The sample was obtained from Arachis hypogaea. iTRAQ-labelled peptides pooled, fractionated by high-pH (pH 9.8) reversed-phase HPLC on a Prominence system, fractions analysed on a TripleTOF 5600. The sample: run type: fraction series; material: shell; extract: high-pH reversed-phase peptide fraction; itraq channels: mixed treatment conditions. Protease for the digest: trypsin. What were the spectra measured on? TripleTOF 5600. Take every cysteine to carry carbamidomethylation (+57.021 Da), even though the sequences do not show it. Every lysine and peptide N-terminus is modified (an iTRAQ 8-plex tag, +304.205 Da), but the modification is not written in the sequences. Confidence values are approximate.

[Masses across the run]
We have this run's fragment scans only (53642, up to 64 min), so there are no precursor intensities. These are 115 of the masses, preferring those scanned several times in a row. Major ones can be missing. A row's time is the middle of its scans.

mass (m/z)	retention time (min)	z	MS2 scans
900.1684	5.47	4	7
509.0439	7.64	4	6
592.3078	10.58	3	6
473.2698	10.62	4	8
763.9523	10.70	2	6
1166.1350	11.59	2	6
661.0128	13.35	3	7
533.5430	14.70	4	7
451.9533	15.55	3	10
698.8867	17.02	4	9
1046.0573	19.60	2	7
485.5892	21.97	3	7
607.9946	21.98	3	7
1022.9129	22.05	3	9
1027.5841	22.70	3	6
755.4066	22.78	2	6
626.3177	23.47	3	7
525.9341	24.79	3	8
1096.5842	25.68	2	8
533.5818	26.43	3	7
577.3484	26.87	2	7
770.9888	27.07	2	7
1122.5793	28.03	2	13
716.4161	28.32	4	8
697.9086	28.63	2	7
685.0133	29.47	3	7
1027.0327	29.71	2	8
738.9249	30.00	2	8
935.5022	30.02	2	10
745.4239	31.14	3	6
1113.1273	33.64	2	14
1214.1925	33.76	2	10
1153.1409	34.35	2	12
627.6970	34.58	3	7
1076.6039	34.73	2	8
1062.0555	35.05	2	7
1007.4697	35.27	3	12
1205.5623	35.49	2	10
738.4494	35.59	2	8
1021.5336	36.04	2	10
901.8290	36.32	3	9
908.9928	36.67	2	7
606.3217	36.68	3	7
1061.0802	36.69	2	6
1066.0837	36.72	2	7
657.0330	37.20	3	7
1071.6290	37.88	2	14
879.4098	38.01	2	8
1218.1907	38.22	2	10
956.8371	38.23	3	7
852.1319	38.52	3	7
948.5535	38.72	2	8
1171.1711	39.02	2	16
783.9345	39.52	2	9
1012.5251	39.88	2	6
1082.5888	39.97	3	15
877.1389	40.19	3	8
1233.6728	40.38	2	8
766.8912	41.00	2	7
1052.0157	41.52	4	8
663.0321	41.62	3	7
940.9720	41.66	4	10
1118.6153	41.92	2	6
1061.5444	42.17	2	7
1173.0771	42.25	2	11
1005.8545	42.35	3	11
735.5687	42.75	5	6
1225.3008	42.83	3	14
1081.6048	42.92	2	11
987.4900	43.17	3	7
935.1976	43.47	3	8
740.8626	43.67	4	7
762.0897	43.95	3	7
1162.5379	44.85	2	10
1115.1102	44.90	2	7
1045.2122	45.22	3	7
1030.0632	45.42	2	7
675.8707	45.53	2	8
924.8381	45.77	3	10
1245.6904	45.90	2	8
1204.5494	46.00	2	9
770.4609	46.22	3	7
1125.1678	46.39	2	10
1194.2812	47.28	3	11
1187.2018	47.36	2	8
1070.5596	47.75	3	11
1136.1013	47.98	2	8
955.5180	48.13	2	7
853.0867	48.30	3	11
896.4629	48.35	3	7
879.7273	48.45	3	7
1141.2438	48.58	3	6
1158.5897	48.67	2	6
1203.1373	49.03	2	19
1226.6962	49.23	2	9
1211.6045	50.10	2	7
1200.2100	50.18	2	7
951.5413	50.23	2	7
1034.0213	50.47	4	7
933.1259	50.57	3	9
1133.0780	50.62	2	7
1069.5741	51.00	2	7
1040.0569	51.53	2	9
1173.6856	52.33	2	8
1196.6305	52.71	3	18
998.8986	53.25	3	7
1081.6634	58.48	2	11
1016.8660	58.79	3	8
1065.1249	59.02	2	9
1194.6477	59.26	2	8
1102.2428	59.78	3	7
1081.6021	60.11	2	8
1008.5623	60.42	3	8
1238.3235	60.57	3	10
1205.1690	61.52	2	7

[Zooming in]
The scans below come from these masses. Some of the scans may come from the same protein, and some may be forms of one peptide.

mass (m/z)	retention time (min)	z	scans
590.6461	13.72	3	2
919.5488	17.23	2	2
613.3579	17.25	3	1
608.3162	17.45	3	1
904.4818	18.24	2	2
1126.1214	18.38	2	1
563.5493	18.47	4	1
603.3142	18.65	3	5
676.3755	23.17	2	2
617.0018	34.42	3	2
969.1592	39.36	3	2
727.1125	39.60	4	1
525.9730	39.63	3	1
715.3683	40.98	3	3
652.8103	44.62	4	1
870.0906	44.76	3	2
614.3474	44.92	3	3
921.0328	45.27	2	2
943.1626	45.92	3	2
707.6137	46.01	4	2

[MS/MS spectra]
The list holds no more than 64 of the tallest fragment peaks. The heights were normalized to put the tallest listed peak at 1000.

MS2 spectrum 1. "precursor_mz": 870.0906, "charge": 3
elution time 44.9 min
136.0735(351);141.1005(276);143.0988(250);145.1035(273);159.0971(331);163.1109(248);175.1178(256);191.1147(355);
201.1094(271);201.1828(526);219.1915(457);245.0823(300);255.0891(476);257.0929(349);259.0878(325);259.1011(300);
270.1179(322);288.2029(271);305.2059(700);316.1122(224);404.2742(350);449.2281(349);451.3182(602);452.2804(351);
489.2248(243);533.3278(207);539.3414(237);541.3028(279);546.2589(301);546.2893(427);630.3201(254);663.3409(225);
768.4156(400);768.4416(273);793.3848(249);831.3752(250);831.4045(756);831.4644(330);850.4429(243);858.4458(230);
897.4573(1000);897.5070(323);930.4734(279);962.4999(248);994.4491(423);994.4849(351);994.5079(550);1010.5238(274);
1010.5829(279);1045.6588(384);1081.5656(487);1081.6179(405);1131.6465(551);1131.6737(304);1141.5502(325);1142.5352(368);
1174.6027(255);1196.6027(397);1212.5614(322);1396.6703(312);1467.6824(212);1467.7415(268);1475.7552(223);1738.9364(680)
First choice: FSTQELADEAAFYGIDSHFR - 0.99
Protein: Calcium-transporting ATPase (Ahy_A07g037432, A0A445CIU0)
Peaks accounted for: 175.1178 is y1; 831.4045 is y7; 994.4849 is y8; 1141.5502 is y9; 1212.5614 is y10; 452.2804 is b1; 768.4156 is b4; 897.4573 is b5; 1010.5238 is b6; 1081.5656 is b7; 1196.6027 is b8; 1396.6703 is b10; 1467.7415 is b11; 489.2248 is y8-NH3^2; 316.1122 is int(ADE); 136.0735 is Y immonium

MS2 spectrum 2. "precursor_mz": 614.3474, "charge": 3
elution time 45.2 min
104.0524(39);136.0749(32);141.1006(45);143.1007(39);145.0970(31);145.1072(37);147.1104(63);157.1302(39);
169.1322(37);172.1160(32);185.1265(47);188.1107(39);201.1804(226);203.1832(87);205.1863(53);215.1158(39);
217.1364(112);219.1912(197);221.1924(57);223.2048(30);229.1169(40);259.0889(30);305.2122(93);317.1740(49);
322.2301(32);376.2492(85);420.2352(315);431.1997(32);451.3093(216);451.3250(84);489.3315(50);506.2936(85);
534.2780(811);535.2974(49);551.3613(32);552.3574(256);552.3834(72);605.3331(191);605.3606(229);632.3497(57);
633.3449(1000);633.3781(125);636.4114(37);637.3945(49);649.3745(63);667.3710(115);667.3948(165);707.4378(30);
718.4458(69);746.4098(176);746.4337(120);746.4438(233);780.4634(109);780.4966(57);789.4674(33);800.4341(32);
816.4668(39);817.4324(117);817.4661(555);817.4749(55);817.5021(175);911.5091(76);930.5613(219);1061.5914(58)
First choice: DNVIAIMLDTK - 0.99
Protein: Pyruvate kinase (Ahy_B05g073874, A0A444YX87)
Peaks accounted for: 451.3250 is y1; 552.3574 is y2; 667.3948 is y3; 780.4634 is y4; 911.5091 is y5; 420.2352 is b1; 534.2780 is b2; 633.3449 is b3; 746.4337 is b4; 817.4749 is b5; 930.5613 is b6; 1061.5914 is b7; 649.3745 is y3-H2O; 800.4341 is b5-NH3; 506.2936 is a2; 605.3606 is a3; 789.4674 is a5; 185.1265 is int(IA); 229.1169 is int(LD); 104.0524 is M immonium; 305.2122 is intact tag

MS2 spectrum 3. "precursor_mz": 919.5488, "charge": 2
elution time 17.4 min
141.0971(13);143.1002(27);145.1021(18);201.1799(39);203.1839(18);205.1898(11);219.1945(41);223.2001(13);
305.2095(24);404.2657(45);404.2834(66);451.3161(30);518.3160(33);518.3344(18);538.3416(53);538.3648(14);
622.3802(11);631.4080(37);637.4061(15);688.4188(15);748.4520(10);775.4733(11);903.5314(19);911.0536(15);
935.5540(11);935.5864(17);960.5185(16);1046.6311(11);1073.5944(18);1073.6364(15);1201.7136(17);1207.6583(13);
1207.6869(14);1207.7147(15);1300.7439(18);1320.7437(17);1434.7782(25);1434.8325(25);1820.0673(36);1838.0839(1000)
First choice: VNLGSQGLQVSK - 0.99
Protein: NADP-dependent oxidoreductase domain-containing protein (Ahy_B06g081207, A0A444YKH7)
Peaks accounted for: 451.3161 is y1; 538.3416 is y2; 637.4061 is y3; 935.5864 is y6; 1207.6869 is y9; 1434.8325 is y11; 404.2834 is b1; 518.3160 is b2; 631.4080 is b3; 688.4188 is b4; 775.4733 is b5; 903.5314 is b6; 1073.6364 is b8; 1300.7439 is b10; 748.4520 is y4-NH3; 1046.6311 is y7-NH3; 911.0536 is prec-NH3^2; 1838.0839 is prec; 305.2095 is intact tag

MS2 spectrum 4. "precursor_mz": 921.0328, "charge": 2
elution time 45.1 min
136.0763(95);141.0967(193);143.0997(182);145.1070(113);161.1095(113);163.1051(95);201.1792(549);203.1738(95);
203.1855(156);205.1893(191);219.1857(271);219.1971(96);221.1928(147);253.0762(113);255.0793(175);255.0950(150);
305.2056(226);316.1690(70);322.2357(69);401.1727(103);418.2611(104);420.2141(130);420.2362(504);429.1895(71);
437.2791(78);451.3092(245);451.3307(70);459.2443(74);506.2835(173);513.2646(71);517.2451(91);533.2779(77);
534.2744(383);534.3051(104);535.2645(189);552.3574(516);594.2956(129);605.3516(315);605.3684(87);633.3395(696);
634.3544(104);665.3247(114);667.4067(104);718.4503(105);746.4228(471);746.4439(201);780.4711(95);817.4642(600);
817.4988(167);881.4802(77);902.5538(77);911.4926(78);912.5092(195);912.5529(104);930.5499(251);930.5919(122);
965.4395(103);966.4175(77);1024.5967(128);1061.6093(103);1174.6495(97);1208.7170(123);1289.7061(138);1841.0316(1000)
Same neutral mass as scan 2, at another charge and at about the same time. Recurring here: that scan's b3, b4, b5, b6, b7, y2, y4 and y5.
First choice: DNVIAIMLDTK - 0.99
Protein: Pyruvate kinase (Ahy_B05g073874, A0A444YX87)
Peaks accounted for: 451.3092 is y1; 552.3574 is y2; 780.4711 is y4; 911.4926 is y5; 1024.5967 is y6; 1208.7170 is y8; 420.2362 is b1; 534.2744 is b2; 633.3395 is b3; 746.4439 is b4; 817.4642 is b5; 930.5499 is b6; 1061.6093 is b7; 1174.6495 is b8; 1289.7061 is b9; 517.2451 is b2-NH3; 912.5529 is b6-H2O; 506.2835 is a2; 605.3516 is a3; 902.5538 is a6; 912.5092 is prec-NH3^2; 316.1690 is int(AIM)

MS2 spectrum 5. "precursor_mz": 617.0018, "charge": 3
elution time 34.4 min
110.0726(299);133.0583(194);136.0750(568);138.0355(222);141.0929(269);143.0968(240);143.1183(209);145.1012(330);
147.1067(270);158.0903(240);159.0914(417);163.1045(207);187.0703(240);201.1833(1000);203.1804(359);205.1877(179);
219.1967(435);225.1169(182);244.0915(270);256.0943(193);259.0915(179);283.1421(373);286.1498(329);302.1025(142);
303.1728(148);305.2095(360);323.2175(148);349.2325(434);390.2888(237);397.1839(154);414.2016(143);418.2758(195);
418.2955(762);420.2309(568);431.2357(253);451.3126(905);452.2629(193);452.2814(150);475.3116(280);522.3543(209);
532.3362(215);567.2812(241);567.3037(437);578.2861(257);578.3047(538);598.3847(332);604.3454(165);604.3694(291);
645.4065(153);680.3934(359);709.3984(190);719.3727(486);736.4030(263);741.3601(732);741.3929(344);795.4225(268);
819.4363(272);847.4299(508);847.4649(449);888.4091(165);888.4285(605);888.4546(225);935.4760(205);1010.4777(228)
First choice: DFLDGTGLQFK - 0.90
Protein: Uncharacterized protein (Ahy_A07g036323, A0A445CFV6)
Peaks accounted for: 451.3126 is y1; 598.3847 is y2; 567.3037 is b2; 680.3934 is b3; 795.4225 is b4; 935.4760 is b6-H2O; 305.2095 is intact tag
Another precursor seems to contribute: IGEDQLFYFQQR (3+, m/z 616.65): 431.2357 is y3; 578.3047 is y4; 741.3601 is y5; 888.4285 is y6

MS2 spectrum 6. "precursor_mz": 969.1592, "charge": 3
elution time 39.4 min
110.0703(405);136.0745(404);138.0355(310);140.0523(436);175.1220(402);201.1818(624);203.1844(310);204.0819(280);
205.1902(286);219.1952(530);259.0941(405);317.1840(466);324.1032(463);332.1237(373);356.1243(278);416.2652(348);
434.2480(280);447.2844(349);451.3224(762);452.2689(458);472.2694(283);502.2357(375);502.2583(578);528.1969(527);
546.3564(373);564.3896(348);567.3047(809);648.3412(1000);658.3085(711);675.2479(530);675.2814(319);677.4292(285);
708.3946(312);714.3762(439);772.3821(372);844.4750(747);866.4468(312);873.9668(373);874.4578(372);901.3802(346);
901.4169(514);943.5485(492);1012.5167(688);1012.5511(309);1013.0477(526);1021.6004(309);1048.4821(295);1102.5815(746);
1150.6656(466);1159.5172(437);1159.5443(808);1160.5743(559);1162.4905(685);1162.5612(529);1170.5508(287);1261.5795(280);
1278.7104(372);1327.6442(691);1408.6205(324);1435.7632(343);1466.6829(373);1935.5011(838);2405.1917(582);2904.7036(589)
First choice: FDFSWGDPAYHQETLENLK - 0.99
Protein: Pyruvate kinase (Ahy_A02g005572, A0A445E7K7)
Peaks accounted for: 451.3224 is y1; 1021.6004 is y6; 1150.6656 is y7; 1278.7104 is y8; 708.3946 is y9^2; 873.9668 is y12^2; 567.3047 is b2; 714.3762 is b3; 1159.5443 is b7; 1327.6442 is b9; 452.2689 is y5-NH3^2; 110.0703 is H immonium; 136.0745 is Y immonium

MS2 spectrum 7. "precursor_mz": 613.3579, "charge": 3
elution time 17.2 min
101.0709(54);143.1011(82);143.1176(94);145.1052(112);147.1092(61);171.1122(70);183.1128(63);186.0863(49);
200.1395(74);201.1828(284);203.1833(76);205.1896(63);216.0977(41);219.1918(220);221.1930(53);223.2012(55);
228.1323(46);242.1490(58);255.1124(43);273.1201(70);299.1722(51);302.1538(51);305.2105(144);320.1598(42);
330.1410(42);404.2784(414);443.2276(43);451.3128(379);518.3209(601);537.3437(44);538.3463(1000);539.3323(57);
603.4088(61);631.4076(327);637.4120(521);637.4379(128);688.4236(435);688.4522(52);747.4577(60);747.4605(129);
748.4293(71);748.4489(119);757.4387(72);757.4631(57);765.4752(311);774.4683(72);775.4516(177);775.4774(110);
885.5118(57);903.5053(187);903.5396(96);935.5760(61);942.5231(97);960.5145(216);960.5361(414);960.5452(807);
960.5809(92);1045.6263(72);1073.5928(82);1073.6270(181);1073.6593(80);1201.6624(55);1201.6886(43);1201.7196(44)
Same neutral mass as scan 3, in a different charge state and at about the same time. Shared peaks include scan 3's b2, b3, b4, b8, y1, y2, y3 and y6.
First choice: VNLGSQGLQVSK - 0.99
Protein: NADP-dependent oxidoreductase domain-containing protein (Ahy_B06g081207, A0A444YKH7)
Peaks accounted for: 451.3128 is y1; 538.3463 is y2; 637.4120 is y3; 765.4752 is y4; 935.5760 is y6; 404.2784 is b1; 518.3209 is b2; 631.4076 is b3; 688.4236 is b4; 775.4516 is b5; 903.5053 is b6; 960.5452 is b7; 1073.6270 is b8; 1201.6886 is b9; 747.4605 is y4-H2O; 748.4489 is y4-NH3; 1045.6263 is y7-H2O; 757.4631 is b5-H2O; 885.5118 is b6-H2O; 942.5231 is b7-H2O; 603.4088 is a3; 143.1176 is int(LG-CO); 171.1122 is int(LG); 186.0863 is int(QG); 200.1395 is int(NL-CO); 216.0977 is int(SQ); 228.1323 is int(NL); 242.1490 is int(LQ); 273.1201 is int(GSQ); 330.1410 is int(GSQG); 101.0709 is Q immonium; 305.2105 is intact tag

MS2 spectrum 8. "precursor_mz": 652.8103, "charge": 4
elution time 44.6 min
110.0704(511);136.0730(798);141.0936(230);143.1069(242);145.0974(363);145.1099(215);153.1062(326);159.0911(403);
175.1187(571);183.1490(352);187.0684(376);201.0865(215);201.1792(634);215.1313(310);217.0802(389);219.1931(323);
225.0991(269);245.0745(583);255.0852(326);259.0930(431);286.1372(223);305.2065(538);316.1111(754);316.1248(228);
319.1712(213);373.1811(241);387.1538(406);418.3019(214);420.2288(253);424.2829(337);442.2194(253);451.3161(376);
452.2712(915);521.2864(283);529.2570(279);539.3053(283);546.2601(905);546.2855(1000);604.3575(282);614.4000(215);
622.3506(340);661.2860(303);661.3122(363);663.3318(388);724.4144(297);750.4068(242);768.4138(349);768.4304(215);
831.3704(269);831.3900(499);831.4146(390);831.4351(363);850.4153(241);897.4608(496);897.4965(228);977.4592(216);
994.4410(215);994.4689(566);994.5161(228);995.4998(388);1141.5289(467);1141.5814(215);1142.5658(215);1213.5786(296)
Same neutral mass as scan 1, in a different charge state and at about the same time. The peaks in common include scan 1's b4, b5, y1, y7, y8 and y9.
First choice: FSTQELADEAAFYGIDSHFR - 0.90
Protein: Calcium-transporting ATPase (Ahy_A07g037432, A0A445CIU0)
Peaks accounted for: 175.1187 is y1; 546.2855 is y4; 661.3122 is y5; 831.4146 is y7; 994.4689 is y8; 1141.5289 is y9; 539.3053 is b2; 768.4138 is b4; 897.4608 is b5; 442.2194 is y3-NH3; 529.2570 is y4-NH3; 977.4592 is y8-NH3; 622.3506 is b3-H2O; 750.4068 is b4-H2O; 424.2829 is a1; 286.1372 is int(GID); 316.1111 is int(ADE); 110.0704 is H immonium; 136.0730 is Y immonium

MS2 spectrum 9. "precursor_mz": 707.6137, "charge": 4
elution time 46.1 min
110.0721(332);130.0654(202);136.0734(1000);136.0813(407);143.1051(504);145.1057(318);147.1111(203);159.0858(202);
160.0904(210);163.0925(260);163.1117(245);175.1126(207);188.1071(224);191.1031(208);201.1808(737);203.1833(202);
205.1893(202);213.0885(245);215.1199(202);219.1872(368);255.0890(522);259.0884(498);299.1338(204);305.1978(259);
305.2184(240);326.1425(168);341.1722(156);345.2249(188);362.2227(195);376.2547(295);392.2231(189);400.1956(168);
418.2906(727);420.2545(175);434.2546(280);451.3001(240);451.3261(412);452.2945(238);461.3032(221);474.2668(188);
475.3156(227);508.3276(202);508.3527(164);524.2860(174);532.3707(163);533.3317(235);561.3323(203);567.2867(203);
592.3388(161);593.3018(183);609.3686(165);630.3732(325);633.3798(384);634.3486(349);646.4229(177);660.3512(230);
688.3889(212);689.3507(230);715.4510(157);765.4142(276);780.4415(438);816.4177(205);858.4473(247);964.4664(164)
First choice: ANAGFAYDYQLVDVPDYLGK - 0.60
Protein: Intron-binding protein aquarius (Ahy_B02g059565, A0A445AGU3), if the peptide is right
Peaks accounted for: 451.3261 is y1; 376.2547 is b1; 561.3323 is b3; 765.4142 is b5; 533.3317 is a3; 136.0734 is Y immonium

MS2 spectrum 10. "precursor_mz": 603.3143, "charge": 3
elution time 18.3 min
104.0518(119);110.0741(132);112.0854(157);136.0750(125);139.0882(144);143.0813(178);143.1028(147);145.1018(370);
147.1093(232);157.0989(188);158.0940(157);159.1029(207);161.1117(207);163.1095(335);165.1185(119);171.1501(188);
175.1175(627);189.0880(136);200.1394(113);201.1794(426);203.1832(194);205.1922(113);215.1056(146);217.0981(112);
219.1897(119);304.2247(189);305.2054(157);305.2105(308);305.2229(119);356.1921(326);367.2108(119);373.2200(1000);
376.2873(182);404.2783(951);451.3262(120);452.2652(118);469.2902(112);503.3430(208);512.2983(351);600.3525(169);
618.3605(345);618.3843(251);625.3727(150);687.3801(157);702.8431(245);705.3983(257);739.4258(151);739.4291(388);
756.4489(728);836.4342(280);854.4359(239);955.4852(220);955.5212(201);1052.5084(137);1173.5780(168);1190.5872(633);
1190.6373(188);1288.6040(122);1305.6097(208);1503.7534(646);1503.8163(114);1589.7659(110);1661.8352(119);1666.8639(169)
First choice: VVDSMTDNLRPTR - 0.99
Protein: Pyruvate kinase (Ahy_A02g005572, A0A445E7K7)
Peaks accounted for: 175.1175 is y1; 373.2200 is y3; 756.4489 is y6; 1190.5872 is y10; 1305.6097 is y11; 702.8431 is y12^2; 404.2783 is b1; 503.3430 is b2; 618.3843 is b3; 705.3983 is b4; 836.4342 is b5; 1052.5084 is b7; 158.0940 is y1-NH3; 356.1921 is y3-NH3; 512.2983 is y4-NH3; 625.3727 is y5-NH3; 739.4258 is y6-NH3; 854.4359 is y7-NH3; 955.4852 is y8-NH3; 1173.5780 is y10-NH3; 1288.6040 is y11-NH3; 600.3525 is b3-H2O; 687.3801 is b4-H2O; 376.2873 is a1; 104.0518 is M immonium; 112.0854 is R-NH3 immonium; 305.2105 is intact tag

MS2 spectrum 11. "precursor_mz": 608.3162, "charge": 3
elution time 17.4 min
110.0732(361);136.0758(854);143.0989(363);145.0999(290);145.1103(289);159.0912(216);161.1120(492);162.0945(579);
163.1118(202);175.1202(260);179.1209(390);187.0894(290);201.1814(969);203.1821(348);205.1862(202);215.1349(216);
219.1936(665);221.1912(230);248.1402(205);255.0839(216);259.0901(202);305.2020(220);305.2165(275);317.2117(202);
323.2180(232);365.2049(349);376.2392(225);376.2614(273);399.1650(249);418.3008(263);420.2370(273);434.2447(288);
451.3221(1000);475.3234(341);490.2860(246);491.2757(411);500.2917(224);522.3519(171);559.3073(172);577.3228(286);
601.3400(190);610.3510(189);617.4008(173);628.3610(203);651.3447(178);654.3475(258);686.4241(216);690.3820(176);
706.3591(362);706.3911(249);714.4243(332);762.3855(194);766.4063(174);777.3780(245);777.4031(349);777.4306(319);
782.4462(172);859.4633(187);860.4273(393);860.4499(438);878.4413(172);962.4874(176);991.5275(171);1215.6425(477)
First choice: no peptide assigned

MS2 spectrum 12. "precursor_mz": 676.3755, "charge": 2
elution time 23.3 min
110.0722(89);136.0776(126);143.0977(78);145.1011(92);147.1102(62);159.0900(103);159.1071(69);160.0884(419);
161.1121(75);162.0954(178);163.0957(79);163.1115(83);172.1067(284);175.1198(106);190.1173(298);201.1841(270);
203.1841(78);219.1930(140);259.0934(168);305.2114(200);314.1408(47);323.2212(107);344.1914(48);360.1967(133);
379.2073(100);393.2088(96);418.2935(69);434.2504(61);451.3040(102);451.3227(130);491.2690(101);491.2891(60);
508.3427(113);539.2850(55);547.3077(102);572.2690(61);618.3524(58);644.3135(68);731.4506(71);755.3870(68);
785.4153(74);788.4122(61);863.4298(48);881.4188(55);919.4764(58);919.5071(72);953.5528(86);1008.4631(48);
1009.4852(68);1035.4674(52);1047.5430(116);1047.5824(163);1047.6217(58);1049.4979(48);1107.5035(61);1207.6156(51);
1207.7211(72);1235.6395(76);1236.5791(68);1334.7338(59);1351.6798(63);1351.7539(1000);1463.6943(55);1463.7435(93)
First choice: QNALLEFGR - 0.90
Protein: Cysteine proteinase inhibitor (Ahy_A08g040602, A0A445C0E0)
Peaks accounted for: 175.1198 is y1; 379.2073 is y3; 919.5071 is y8; 547.3077 is b2; 618.3524 is b3; 305.2114 is intact tag

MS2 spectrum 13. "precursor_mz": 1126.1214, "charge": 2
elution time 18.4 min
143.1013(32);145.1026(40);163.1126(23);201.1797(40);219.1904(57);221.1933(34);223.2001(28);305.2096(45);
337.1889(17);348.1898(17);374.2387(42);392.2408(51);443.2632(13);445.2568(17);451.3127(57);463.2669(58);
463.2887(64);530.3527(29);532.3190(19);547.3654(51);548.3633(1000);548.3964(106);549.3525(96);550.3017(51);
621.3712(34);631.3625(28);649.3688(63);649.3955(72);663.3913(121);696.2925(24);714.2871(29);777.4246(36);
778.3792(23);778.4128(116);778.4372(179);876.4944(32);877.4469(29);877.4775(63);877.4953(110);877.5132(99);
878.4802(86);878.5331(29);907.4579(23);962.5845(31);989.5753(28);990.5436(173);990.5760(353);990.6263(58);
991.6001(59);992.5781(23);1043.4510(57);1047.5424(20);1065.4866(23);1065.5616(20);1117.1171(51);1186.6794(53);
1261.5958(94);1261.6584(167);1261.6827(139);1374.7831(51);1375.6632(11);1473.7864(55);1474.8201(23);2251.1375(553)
First choice: SASVEVIPVSAEDDPK - 0.99
Protein: Pyruvate kinase (Ahy_B05g073874, A0A444YX87)
Peaks accounted for: 451.3127 is y1; 548.3633 is y2; 663.3913 is y3; 907.4579 is y5; 1261.6584 is y9; 392.2408 is b1; 463.2887 is b2; 550.3017 is b3; 649.3688 is b4; 778.4128 is b5; 877.4953 is b6; 990.5760 is b7; 1186.6794 is b9; 1473.7864 is b12; 530.3527 is y2-H2O; 1047.5424 is y7-H2O; 631.3625 is b4-H2O; 1117.1171 is prec-H2O^2; 305.2096 is intact tag

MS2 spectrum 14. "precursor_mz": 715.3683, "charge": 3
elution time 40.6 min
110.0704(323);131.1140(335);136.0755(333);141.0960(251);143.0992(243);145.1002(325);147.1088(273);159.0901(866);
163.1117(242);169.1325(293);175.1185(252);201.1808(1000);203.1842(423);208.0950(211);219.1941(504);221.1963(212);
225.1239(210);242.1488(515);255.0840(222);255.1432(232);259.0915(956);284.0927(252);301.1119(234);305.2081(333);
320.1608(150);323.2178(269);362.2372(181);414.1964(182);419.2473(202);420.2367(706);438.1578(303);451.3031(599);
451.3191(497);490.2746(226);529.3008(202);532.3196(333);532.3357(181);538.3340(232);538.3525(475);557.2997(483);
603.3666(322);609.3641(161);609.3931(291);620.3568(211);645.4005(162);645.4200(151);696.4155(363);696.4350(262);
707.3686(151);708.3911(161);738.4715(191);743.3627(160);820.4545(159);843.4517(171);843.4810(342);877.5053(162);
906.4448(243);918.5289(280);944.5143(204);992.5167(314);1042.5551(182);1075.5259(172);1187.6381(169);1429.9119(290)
First choice: DHWYPVSLVEDLNPR - 0.90
Protein: Rieske domain-containing protein (Ahy_A03g016971, A0A445E4W2)
Peaks accounted for: 175.1185 is y1; 743.3627 is y6; 1042.5551 is y9; 420.2367 is b1; 557.2997 is b2; 906.4448 is b4; 255.1432 is y2-NH3; 529.3008 is a2; 110.0704 is H immonium; 136.0755 is Y immonium; 159.0901 is W immonium

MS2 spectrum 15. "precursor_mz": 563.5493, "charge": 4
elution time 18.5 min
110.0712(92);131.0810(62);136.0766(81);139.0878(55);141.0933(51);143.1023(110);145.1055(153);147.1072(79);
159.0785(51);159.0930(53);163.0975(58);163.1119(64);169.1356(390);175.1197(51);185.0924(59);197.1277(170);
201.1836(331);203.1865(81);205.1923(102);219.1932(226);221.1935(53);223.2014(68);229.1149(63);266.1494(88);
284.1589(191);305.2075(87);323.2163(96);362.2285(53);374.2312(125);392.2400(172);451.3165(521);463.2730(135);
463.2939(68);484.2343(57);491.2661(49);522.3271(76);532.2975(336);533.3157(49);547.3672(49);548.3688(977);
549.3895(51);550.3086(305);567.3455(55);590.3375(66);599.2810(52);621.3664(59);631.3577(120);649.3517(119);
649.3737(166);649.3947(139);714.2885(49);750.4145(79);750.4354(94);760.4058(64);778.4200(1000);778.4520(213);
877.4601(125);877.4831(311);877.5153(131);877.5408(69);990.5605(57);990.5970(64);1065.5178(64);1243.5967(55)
The same neutral mass as scan 13, at another charge and at about the same time. Recurring here: that scan's b1, b3, b4, b5, b6, b7, y1 and y2.
First choice: SASVEVIPVSAEDDPK - 0.99
Protein: Pyruvate kinase (Ahy_B05g073874, A0A444YX87)
Peaks accounted for: 451.3165 is y1; 548.3688 is y2; 1065.5178 is y7; 392.2400 is b1; 463.2730 is b2; 550.3086 is b3; 649.3737 is b4; 778.4200 is b5; 877.4831 is b6; 990.5605 is b7; 532.2975 is b3-H2O; 631.3577 is b4-H2O; 760.4058 is b5-H2O; 522.3271 is a3; 197.1277 is int(PV); 229.1149 is int(VE); 284.1589 is int(PVS); 484.2343 is int(PVSAE); 305.2075 is intact tag

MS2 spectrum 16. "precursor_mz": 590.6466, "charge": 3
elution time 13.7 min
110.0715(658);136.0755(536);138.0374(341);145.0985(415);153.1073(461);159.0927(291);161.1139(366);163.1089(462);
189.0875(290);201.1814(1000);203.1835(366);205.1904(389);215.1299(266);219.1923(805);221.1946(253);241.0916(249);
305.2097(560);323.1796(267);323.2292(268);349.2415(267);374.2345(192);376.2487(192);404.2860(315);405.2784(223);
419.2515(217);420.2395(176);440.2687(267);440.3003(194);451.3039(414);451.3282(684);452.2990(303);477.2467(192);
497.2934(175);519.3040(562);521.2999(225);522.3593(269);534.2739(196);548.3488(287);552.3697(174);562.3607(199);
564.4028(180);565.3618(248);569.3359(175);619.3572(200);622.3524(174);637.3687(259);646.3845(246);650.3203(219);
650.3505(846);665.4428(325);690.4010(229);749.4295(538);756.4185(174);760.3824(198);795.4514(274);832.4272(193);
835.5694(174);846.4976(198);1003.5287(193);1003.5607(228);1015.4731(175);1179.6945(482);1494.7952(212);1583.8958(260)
First choice: VDMVPETENK - 0.99
Protein: Rhodanese domain-containing protein (Ahy_A08g041076, A0A445C1K3)
Peaks accounted for: 565.3618 is y2; 795.4514 is y4; 404.2860 is b1; 519.3040 is b2; 650.3505 is b3; 749.4295 is b4; 1003.5287 is y6-H2O; 622.3524 is a3

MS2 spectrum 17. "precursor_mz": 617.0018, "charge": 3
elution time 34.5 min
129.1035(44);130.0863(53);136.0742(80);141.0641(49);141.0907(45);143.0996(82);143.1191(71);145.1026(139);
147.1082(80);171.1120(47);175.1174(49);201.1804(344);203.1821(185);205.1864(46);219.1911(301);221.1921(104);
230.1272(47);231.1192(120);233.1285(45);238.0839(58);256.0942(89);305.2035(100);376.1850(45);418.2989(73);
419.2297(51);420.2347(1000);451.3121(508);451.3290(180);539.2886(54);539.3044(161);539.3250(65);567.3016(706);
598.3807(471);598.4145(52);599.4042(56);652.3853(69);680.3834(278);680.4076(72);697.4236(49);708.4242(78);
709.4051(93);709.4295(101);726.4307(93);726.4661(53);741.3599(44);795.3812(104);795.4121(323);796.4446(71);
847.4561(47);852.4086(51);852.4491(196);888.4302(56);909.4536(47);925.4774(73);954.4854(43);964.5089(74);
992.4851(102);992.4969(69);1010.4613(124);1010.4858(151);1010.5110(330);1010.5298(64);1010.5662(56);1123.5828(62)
Same precursor as scan 5 and at about the same time. Recurring here: that scan's b2, b3, b4, y1 and y2.
First choice: DFLDGTGLQFK - 0.99
Protein: Uncharacterized protein (Ahy_A07g036323, A0A445CFV6)
Peaks accounted for: 451.3121 is y1; 598.3807 is y2; 726.4307 is y3; 420.2347 is b1; 567.3016 is b2; 680.3834 is b3; 795.4121 is b4; 1010.5110 is b7; 1123.5828 is b8; 708.4242 is y3-H2O; 709.4051 is y3-NH3; 992.4969 is b7-H2O; 539.3044 is a2; 652.3853 is a3; 171.1120 is int(GL); 376.1850 is int(FLD)

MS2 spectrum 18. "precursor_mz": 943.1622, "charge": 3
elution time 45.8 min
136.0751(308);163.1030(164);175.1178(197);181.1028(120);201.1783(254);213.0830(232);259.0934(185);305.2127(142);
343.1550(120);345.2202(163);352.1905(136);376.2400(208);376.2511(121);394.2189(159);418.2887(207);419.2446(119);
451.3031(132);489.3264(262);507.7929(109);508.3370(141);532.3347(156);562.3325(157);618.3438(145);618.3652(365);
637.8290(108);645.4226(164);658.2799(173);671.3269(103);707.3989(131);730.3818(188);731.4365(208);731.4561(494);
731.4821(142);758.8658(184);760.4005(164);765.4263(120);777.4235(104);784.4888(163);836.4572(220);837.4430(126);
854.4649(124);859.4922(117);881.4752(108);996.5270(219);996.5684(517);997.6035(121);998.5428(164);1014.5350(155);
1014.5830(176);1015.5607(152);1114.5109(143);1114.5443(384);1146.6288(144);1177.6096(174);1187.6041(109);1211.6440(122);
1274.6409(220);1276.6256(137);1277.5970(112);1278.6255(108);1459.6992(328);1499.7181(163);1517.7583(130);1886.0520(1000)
First choice: ANAGFAYDYQLVDVPDYLGK - 0.90
Protein: Intron-binding protein aquarius (Ahy_B02g059565, A0A445AGU3)
Peaks accounted for: 508.3370 is y2; 784.4888 is y4; 996.5684 is y6; 996.5270 is y14^2; 376.2511 is b1; 618.3438 is b4; 765.4263 is b5; 836.4572 is b6; 1114.5443 is b8; 1277.5970 is b9; 136.0751 is Y immonium; 305.2127 is intact tag

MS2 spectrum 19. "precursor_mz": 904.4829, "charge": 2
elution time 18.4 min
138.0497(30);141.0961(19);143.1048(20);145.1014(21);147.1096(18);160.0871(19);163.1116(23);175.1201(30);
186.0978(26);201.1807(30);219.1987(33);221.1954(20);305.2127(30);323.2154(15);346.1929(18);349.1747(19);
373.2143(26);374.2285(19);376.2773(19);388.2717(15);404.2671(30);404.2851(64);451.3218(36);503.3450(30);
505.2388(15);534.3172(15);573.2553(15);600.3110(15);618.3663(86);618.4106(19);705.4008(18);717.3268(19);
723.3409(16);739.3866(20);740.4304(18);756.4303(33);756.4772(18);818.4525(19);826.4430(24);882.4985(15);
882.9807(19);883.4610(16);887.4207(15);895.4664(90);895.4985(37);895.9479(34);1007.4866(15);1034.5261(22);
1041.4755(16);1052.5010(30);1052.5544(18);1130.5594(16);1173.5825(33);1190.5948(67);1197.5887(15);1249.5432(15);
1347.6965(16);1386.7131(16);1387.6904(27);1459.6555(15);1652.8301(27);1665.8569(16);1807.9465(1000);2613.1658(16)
The same neutral mass as scan 10, in a different charge state and at about the same time. Shared peaks include scan 10's b1, b2, b4, b7, y1, y3 and y10.
First choice: VVDSMTDNLRPTR - 0.98
Protein: Pyruvate kinase (Ahy_A02g005572, A0A445E7K7)
Peaks accounted for: 175.1201 is y1; 373.2143 is y3; 756.4303 is y6; 1190.5948 is y10; 404.2851 is b1; 503.3450 is b2; 618.3663 is b3; 705.4008 is b4; 1052.5010 is b7; 1173.5825 is y10-NH3; 1387.6904 is y12-NH3; 818.4525 is b5-H2O; 1034.5261 is b7-H2O; 376.2773 is a1; 895.4664 is prec-H2O^2; 895.9479 is prec-NH3^2; 1807.9465 is prec; 305.2127 is intact tag

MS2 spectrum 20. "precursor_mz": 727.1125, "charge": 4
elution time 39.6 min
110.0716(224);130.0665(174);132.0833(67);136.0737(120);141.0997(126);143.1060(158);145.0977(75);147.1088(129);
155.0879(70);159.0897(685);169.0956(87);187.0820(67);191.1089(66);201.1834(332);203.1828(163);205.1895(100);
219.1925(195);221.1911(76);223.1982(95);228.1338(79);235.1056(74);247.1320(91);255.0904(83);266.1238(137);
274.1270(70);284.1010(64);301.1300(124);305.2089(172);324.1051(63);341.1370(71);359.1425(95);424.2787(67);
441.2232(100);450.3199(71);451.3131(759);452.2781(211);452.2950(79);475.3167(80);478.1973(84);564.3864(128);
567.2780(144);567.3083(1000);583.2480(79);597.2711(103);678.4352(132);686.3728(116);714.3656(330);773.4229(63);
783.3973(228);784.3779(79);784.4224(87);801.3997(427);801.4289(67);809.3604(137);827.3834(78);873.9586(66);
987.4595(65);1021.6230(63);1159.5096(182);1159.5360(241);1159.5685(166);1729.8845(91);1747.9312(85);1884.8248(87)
The same neutral mass as scan 6, at another charge and at about the same time. The peaks in common include scan 6's b2, b3, b7, y1, y6 and y12^2.
First choice: FDFSWGDPAYHQETLENLK - 0.90
Protein: Pyruvate kinase (Ahy_A02g005572, A0A445E7K7)
Peaks accounted for: 451.3131 is y1; 564.3864 is y2; 678.4352 is y3; 1021.6230 is y6; 873.9586 is y12^2; 452.2781 is b1; 567.3083 is b2; 714.3656 is b3; 801.3997 is b4; 987.4595 is b5; 1159.5360 is b7; 1884.8248 is b13; 1729.8845 is y12-NH3; 783.3973 is b4-H2O; 424.2787 is a1; 686.3728 is a3; 141.0997 is int(PA-CO); 169.0956 is int(PA); 228.1338 is int(NL); 235.1056 is int(FS); 266.1238 is int(HQ); 597.2711 is int(PAYHQ); 110.0716 is H immonium; 136.0737 is Y immonium; 159.0897 is W immonium; 305.2089 is intact tag

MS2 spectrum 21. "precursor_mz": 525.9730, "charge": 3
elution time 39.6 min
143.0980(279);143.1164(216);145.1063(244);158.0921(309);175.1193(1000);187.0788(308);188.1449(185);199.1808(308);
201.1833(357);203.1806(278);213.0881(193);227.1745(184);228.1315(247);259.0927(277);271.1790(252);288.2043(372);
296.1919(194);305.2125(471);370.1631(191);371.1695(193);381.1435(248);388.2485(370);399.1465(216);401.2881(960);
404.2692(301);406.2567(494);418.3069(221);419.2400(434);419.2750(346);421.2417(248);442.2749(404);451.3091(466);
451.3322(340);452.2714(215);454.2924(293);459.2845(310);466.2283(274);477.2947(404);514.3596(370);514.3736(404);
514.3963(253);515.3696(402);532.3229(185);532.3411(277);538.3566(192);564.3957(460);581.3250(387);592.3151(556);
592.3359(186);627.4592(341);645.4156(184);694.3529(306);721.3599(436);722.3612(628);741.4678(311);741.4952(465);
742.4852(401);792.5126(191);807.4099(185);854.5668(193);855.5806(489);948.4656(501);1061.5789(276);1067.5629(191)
First choice: SENSLNIILIR - 0.98
Protein: TIR domain-containing protein (Ahy_B02g061043, A0A445AJW2)
Peaks accounted for: 175.1193 is y1; 288.2043 is y2; 401.2881 is y3; 514.3736 is y4; 627.4592 is y5; 741.4952 is y6; 722.3612 is b4; 158.0921 is y1-NH3; 271.1790 is y2-NH3; 419.2750 is y7-NH3^2; 305.2125 is intact tag

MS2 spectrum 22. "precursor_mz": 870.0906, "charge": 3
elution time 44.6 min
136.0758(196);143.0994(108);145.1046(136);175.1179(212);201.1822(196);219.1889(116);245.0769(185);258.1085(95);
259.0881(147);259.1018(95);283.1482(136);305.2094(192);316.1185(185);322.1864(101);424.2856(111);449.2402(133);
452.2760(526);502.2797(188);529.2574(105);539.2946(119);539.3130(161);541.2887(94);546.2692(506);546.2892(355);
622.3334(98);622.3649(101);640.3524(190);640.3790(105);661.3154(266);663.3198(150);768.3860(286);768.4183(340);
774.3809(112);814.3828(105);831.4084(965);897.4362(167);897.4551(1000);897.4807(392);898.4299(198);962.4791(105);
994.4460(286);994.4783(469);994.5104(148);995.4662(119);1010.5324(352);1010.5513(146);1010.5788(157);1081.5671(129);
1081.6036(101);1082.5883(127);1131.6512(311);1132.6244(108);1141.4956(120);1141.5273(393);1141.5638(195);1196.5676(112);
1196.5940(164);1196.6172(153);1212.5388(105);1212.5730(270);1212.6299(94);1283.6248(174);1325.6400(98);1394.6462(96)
Same precursor as scan 1 and at about the same time. Recurring here: scan 1's b5, b7, b8, y1, y7, y8, y9 and y10.
First choice: FSTQELADEAAFYGIDSHFR - 0.99
Protein: Calcium-transporting ATPase (Ahy_A07g037432, A0A445CIU0)
Peaks accounted for: 175.1179 is y1; 322.1864 is y2; 546.2692 is y4; 661.3154 is y5; 774.3809 is y6; 831.4084 is y7; 994.4783 is y8; 1141.5273 is y9; 1212.5730 is y10; 1283.6248 is y11; 452.2760 is b1; 539.3130 is b2; 640.3524 is b3; 768.4183 is b4; 897.4551 is b5; 1010.5513 is b6; 1081.5671 is b7; 1196.6172 is b8; 1325.6400 is b9; 529.2574 is y4-NH3; 814.3828 is y7-NH3; 1394.6462 is y12-H2O; 424.2856 is a1; 245.0769 is int(DE); 258.1085 is int(QE); 136.0758 is Y immonium; 305.2094 is intact tag

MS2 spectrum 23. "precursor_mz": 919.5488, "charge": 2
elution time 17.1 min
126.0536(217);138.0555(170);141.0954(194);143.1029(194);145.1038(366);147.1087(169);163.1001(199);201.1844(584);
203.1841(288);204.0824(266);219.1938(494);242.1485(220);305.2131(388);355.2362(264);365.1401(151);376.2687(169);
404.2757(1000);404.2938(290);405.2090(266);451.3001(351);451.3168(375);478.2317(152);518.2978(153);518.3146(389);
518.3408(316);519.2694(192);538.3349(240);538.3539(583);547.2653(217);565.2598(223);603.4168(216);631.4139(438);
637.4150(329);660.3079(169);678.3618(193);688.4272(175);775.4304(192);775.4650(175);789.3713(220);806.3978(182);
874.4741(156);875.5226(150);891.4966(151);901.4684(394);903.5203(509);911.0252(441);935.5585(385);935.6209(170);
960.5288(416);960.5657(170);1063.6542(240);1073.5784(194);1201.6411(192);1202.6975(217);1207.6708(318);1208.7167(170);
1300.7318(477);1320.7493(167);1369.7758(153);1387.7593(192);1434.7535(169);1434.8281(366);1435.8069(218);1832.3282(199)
Same precursor as scan 3 and at about the same time. Shared peaks include scan 3's b5, b6, b10, y1, y2, y3, y9 and y11.
First choice: VNLGSQGLQVSK - 0.99
Protein: NADP-dependent oxidoreductase domain-containing protein (Ahy_B06g081207, A0A444YKH7)
Peaks accounted for: 451.3168 is y1; 538.3539 is y2; 637.4150 is y3; 1063.6542 is y7; 1207.6708 is y9; 1434.8281 is y11; 404.2757 is b1; 518.3146 is b2; 631.4139 is b3; 688.4272 is b4; 775.4650 is b5; 903.5203 is b6; 960.5288 is b7; 1300.7318 is b10; 1387.7593 is b11; 1369.7758 is b11-H2O; 603.4168 is a3; 875.5226 is a6; 911.0252 is prec-NH3^2; 305.2131 is intact tag

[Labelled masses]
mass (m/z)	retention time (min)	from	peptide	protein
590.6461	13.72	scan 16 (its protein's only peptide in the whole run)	VDMVPETENK	Rhodanese domain-containing protein (A0A445C1K3) (rests on one peptide)
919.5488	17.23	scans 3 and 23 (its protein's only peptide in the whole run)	VNLGSQGLQVSK	NADP-dependent oxidoreductase domain-containing protein (A0A444YKH7) (rests on one peptide)
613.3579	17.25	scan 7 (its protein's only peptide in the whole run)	VNLGSQGLQVSK	NADP-dependent oxidoreductase domain-containing protein (A0A444YKH7) (rests on one peptide)
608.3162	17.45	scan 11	unknown	-
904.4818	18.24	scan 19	VVDSMTDNLRPTR	Pyruvate kinase (A0A445E7K7)
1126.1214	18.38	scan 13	SASVEVIPVSAEDDPK	Pyruvate kinase (A0A444YX87)
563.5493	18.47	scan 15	SASVEVIPVSAEDDPK	Pyruvate kinase (A0A444YX87)
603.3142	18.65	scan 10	VVDSMTDNLRPTR	Pyruvate kinase (A0A445E7K7)
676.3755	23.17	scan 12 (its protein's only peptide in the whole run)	QNALLEFGR	Cysteine proteinase inhibitor (A0A445C0E0) (rests on one peptide)
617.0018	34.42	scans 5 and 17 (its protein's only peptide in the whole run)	DFLDGTGLQFK	Uncharacterized protein (A0A445CFV6) (rests on one peptide)
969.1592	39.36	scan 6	FDFSWGDPAYHQETLENLK	Pyruvate kinase (A0A445E7K7)
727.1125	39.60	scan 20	FDFSWGDPAYHQETLENLK	Pyruvate kinase (A0A445E7K7)
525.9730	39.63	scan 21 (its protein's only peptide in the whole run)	SENSLNIILIR	TIR domain-containing protein (A0A445AJW2) (rests on one peptide)
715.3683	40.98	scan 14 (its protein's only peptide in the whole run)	DHWYPVSLVEDLNPR	Rieske domain-containing protein (A0A445E4W2) (rests on one peptide)
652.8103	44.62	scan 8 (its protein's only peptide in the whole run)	FSTQELADEAAFYGIDSHFR	Calcium-transporting ATPase (A0A445CIU0) (rests on one peptide)
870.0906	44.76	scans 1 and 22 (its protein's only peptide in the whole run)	FSTQELADEAAFYGIDSHFR	Calcium-transporting ATPase (A0A445CIU0) (rests on one peptide)
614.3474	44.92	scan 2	DNVIAIMLDTK	Pyruvate kinase (A0A444YX87)
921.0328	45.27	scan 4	DNVIAIMLDTK	Pyruvate kinase (A0A444YX87)
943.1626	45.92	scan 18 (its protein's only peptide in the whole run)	ANAGFAYDYQLVDVPDYLGK	Intron-binding protein aquarius (A0A445AGU3) (rests on one peptide)
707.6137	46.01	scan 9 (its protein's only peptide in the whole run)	ANAGFAYDYQLVDVPDYLGK (uncertain)	Intron-binding protein aquarius (A0A445AGU3), if the peptide is right (rests on one peptide)

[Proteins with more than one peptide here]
- Scans 2, 4, 13 and 15: 2 peptides of Pyruvate kinase (Ahy_B05g073874, A0A444YX87). These scans cover residues 64-79 and 162-172 of its 539 residues.
- Scans 6, 10, 19 and 20: 2 peptides of Pyruvate kinase (Ahy_A02g005572, A0A445E7K7). These scans cover residues 59-77 and 378-390 of its 1074 residues.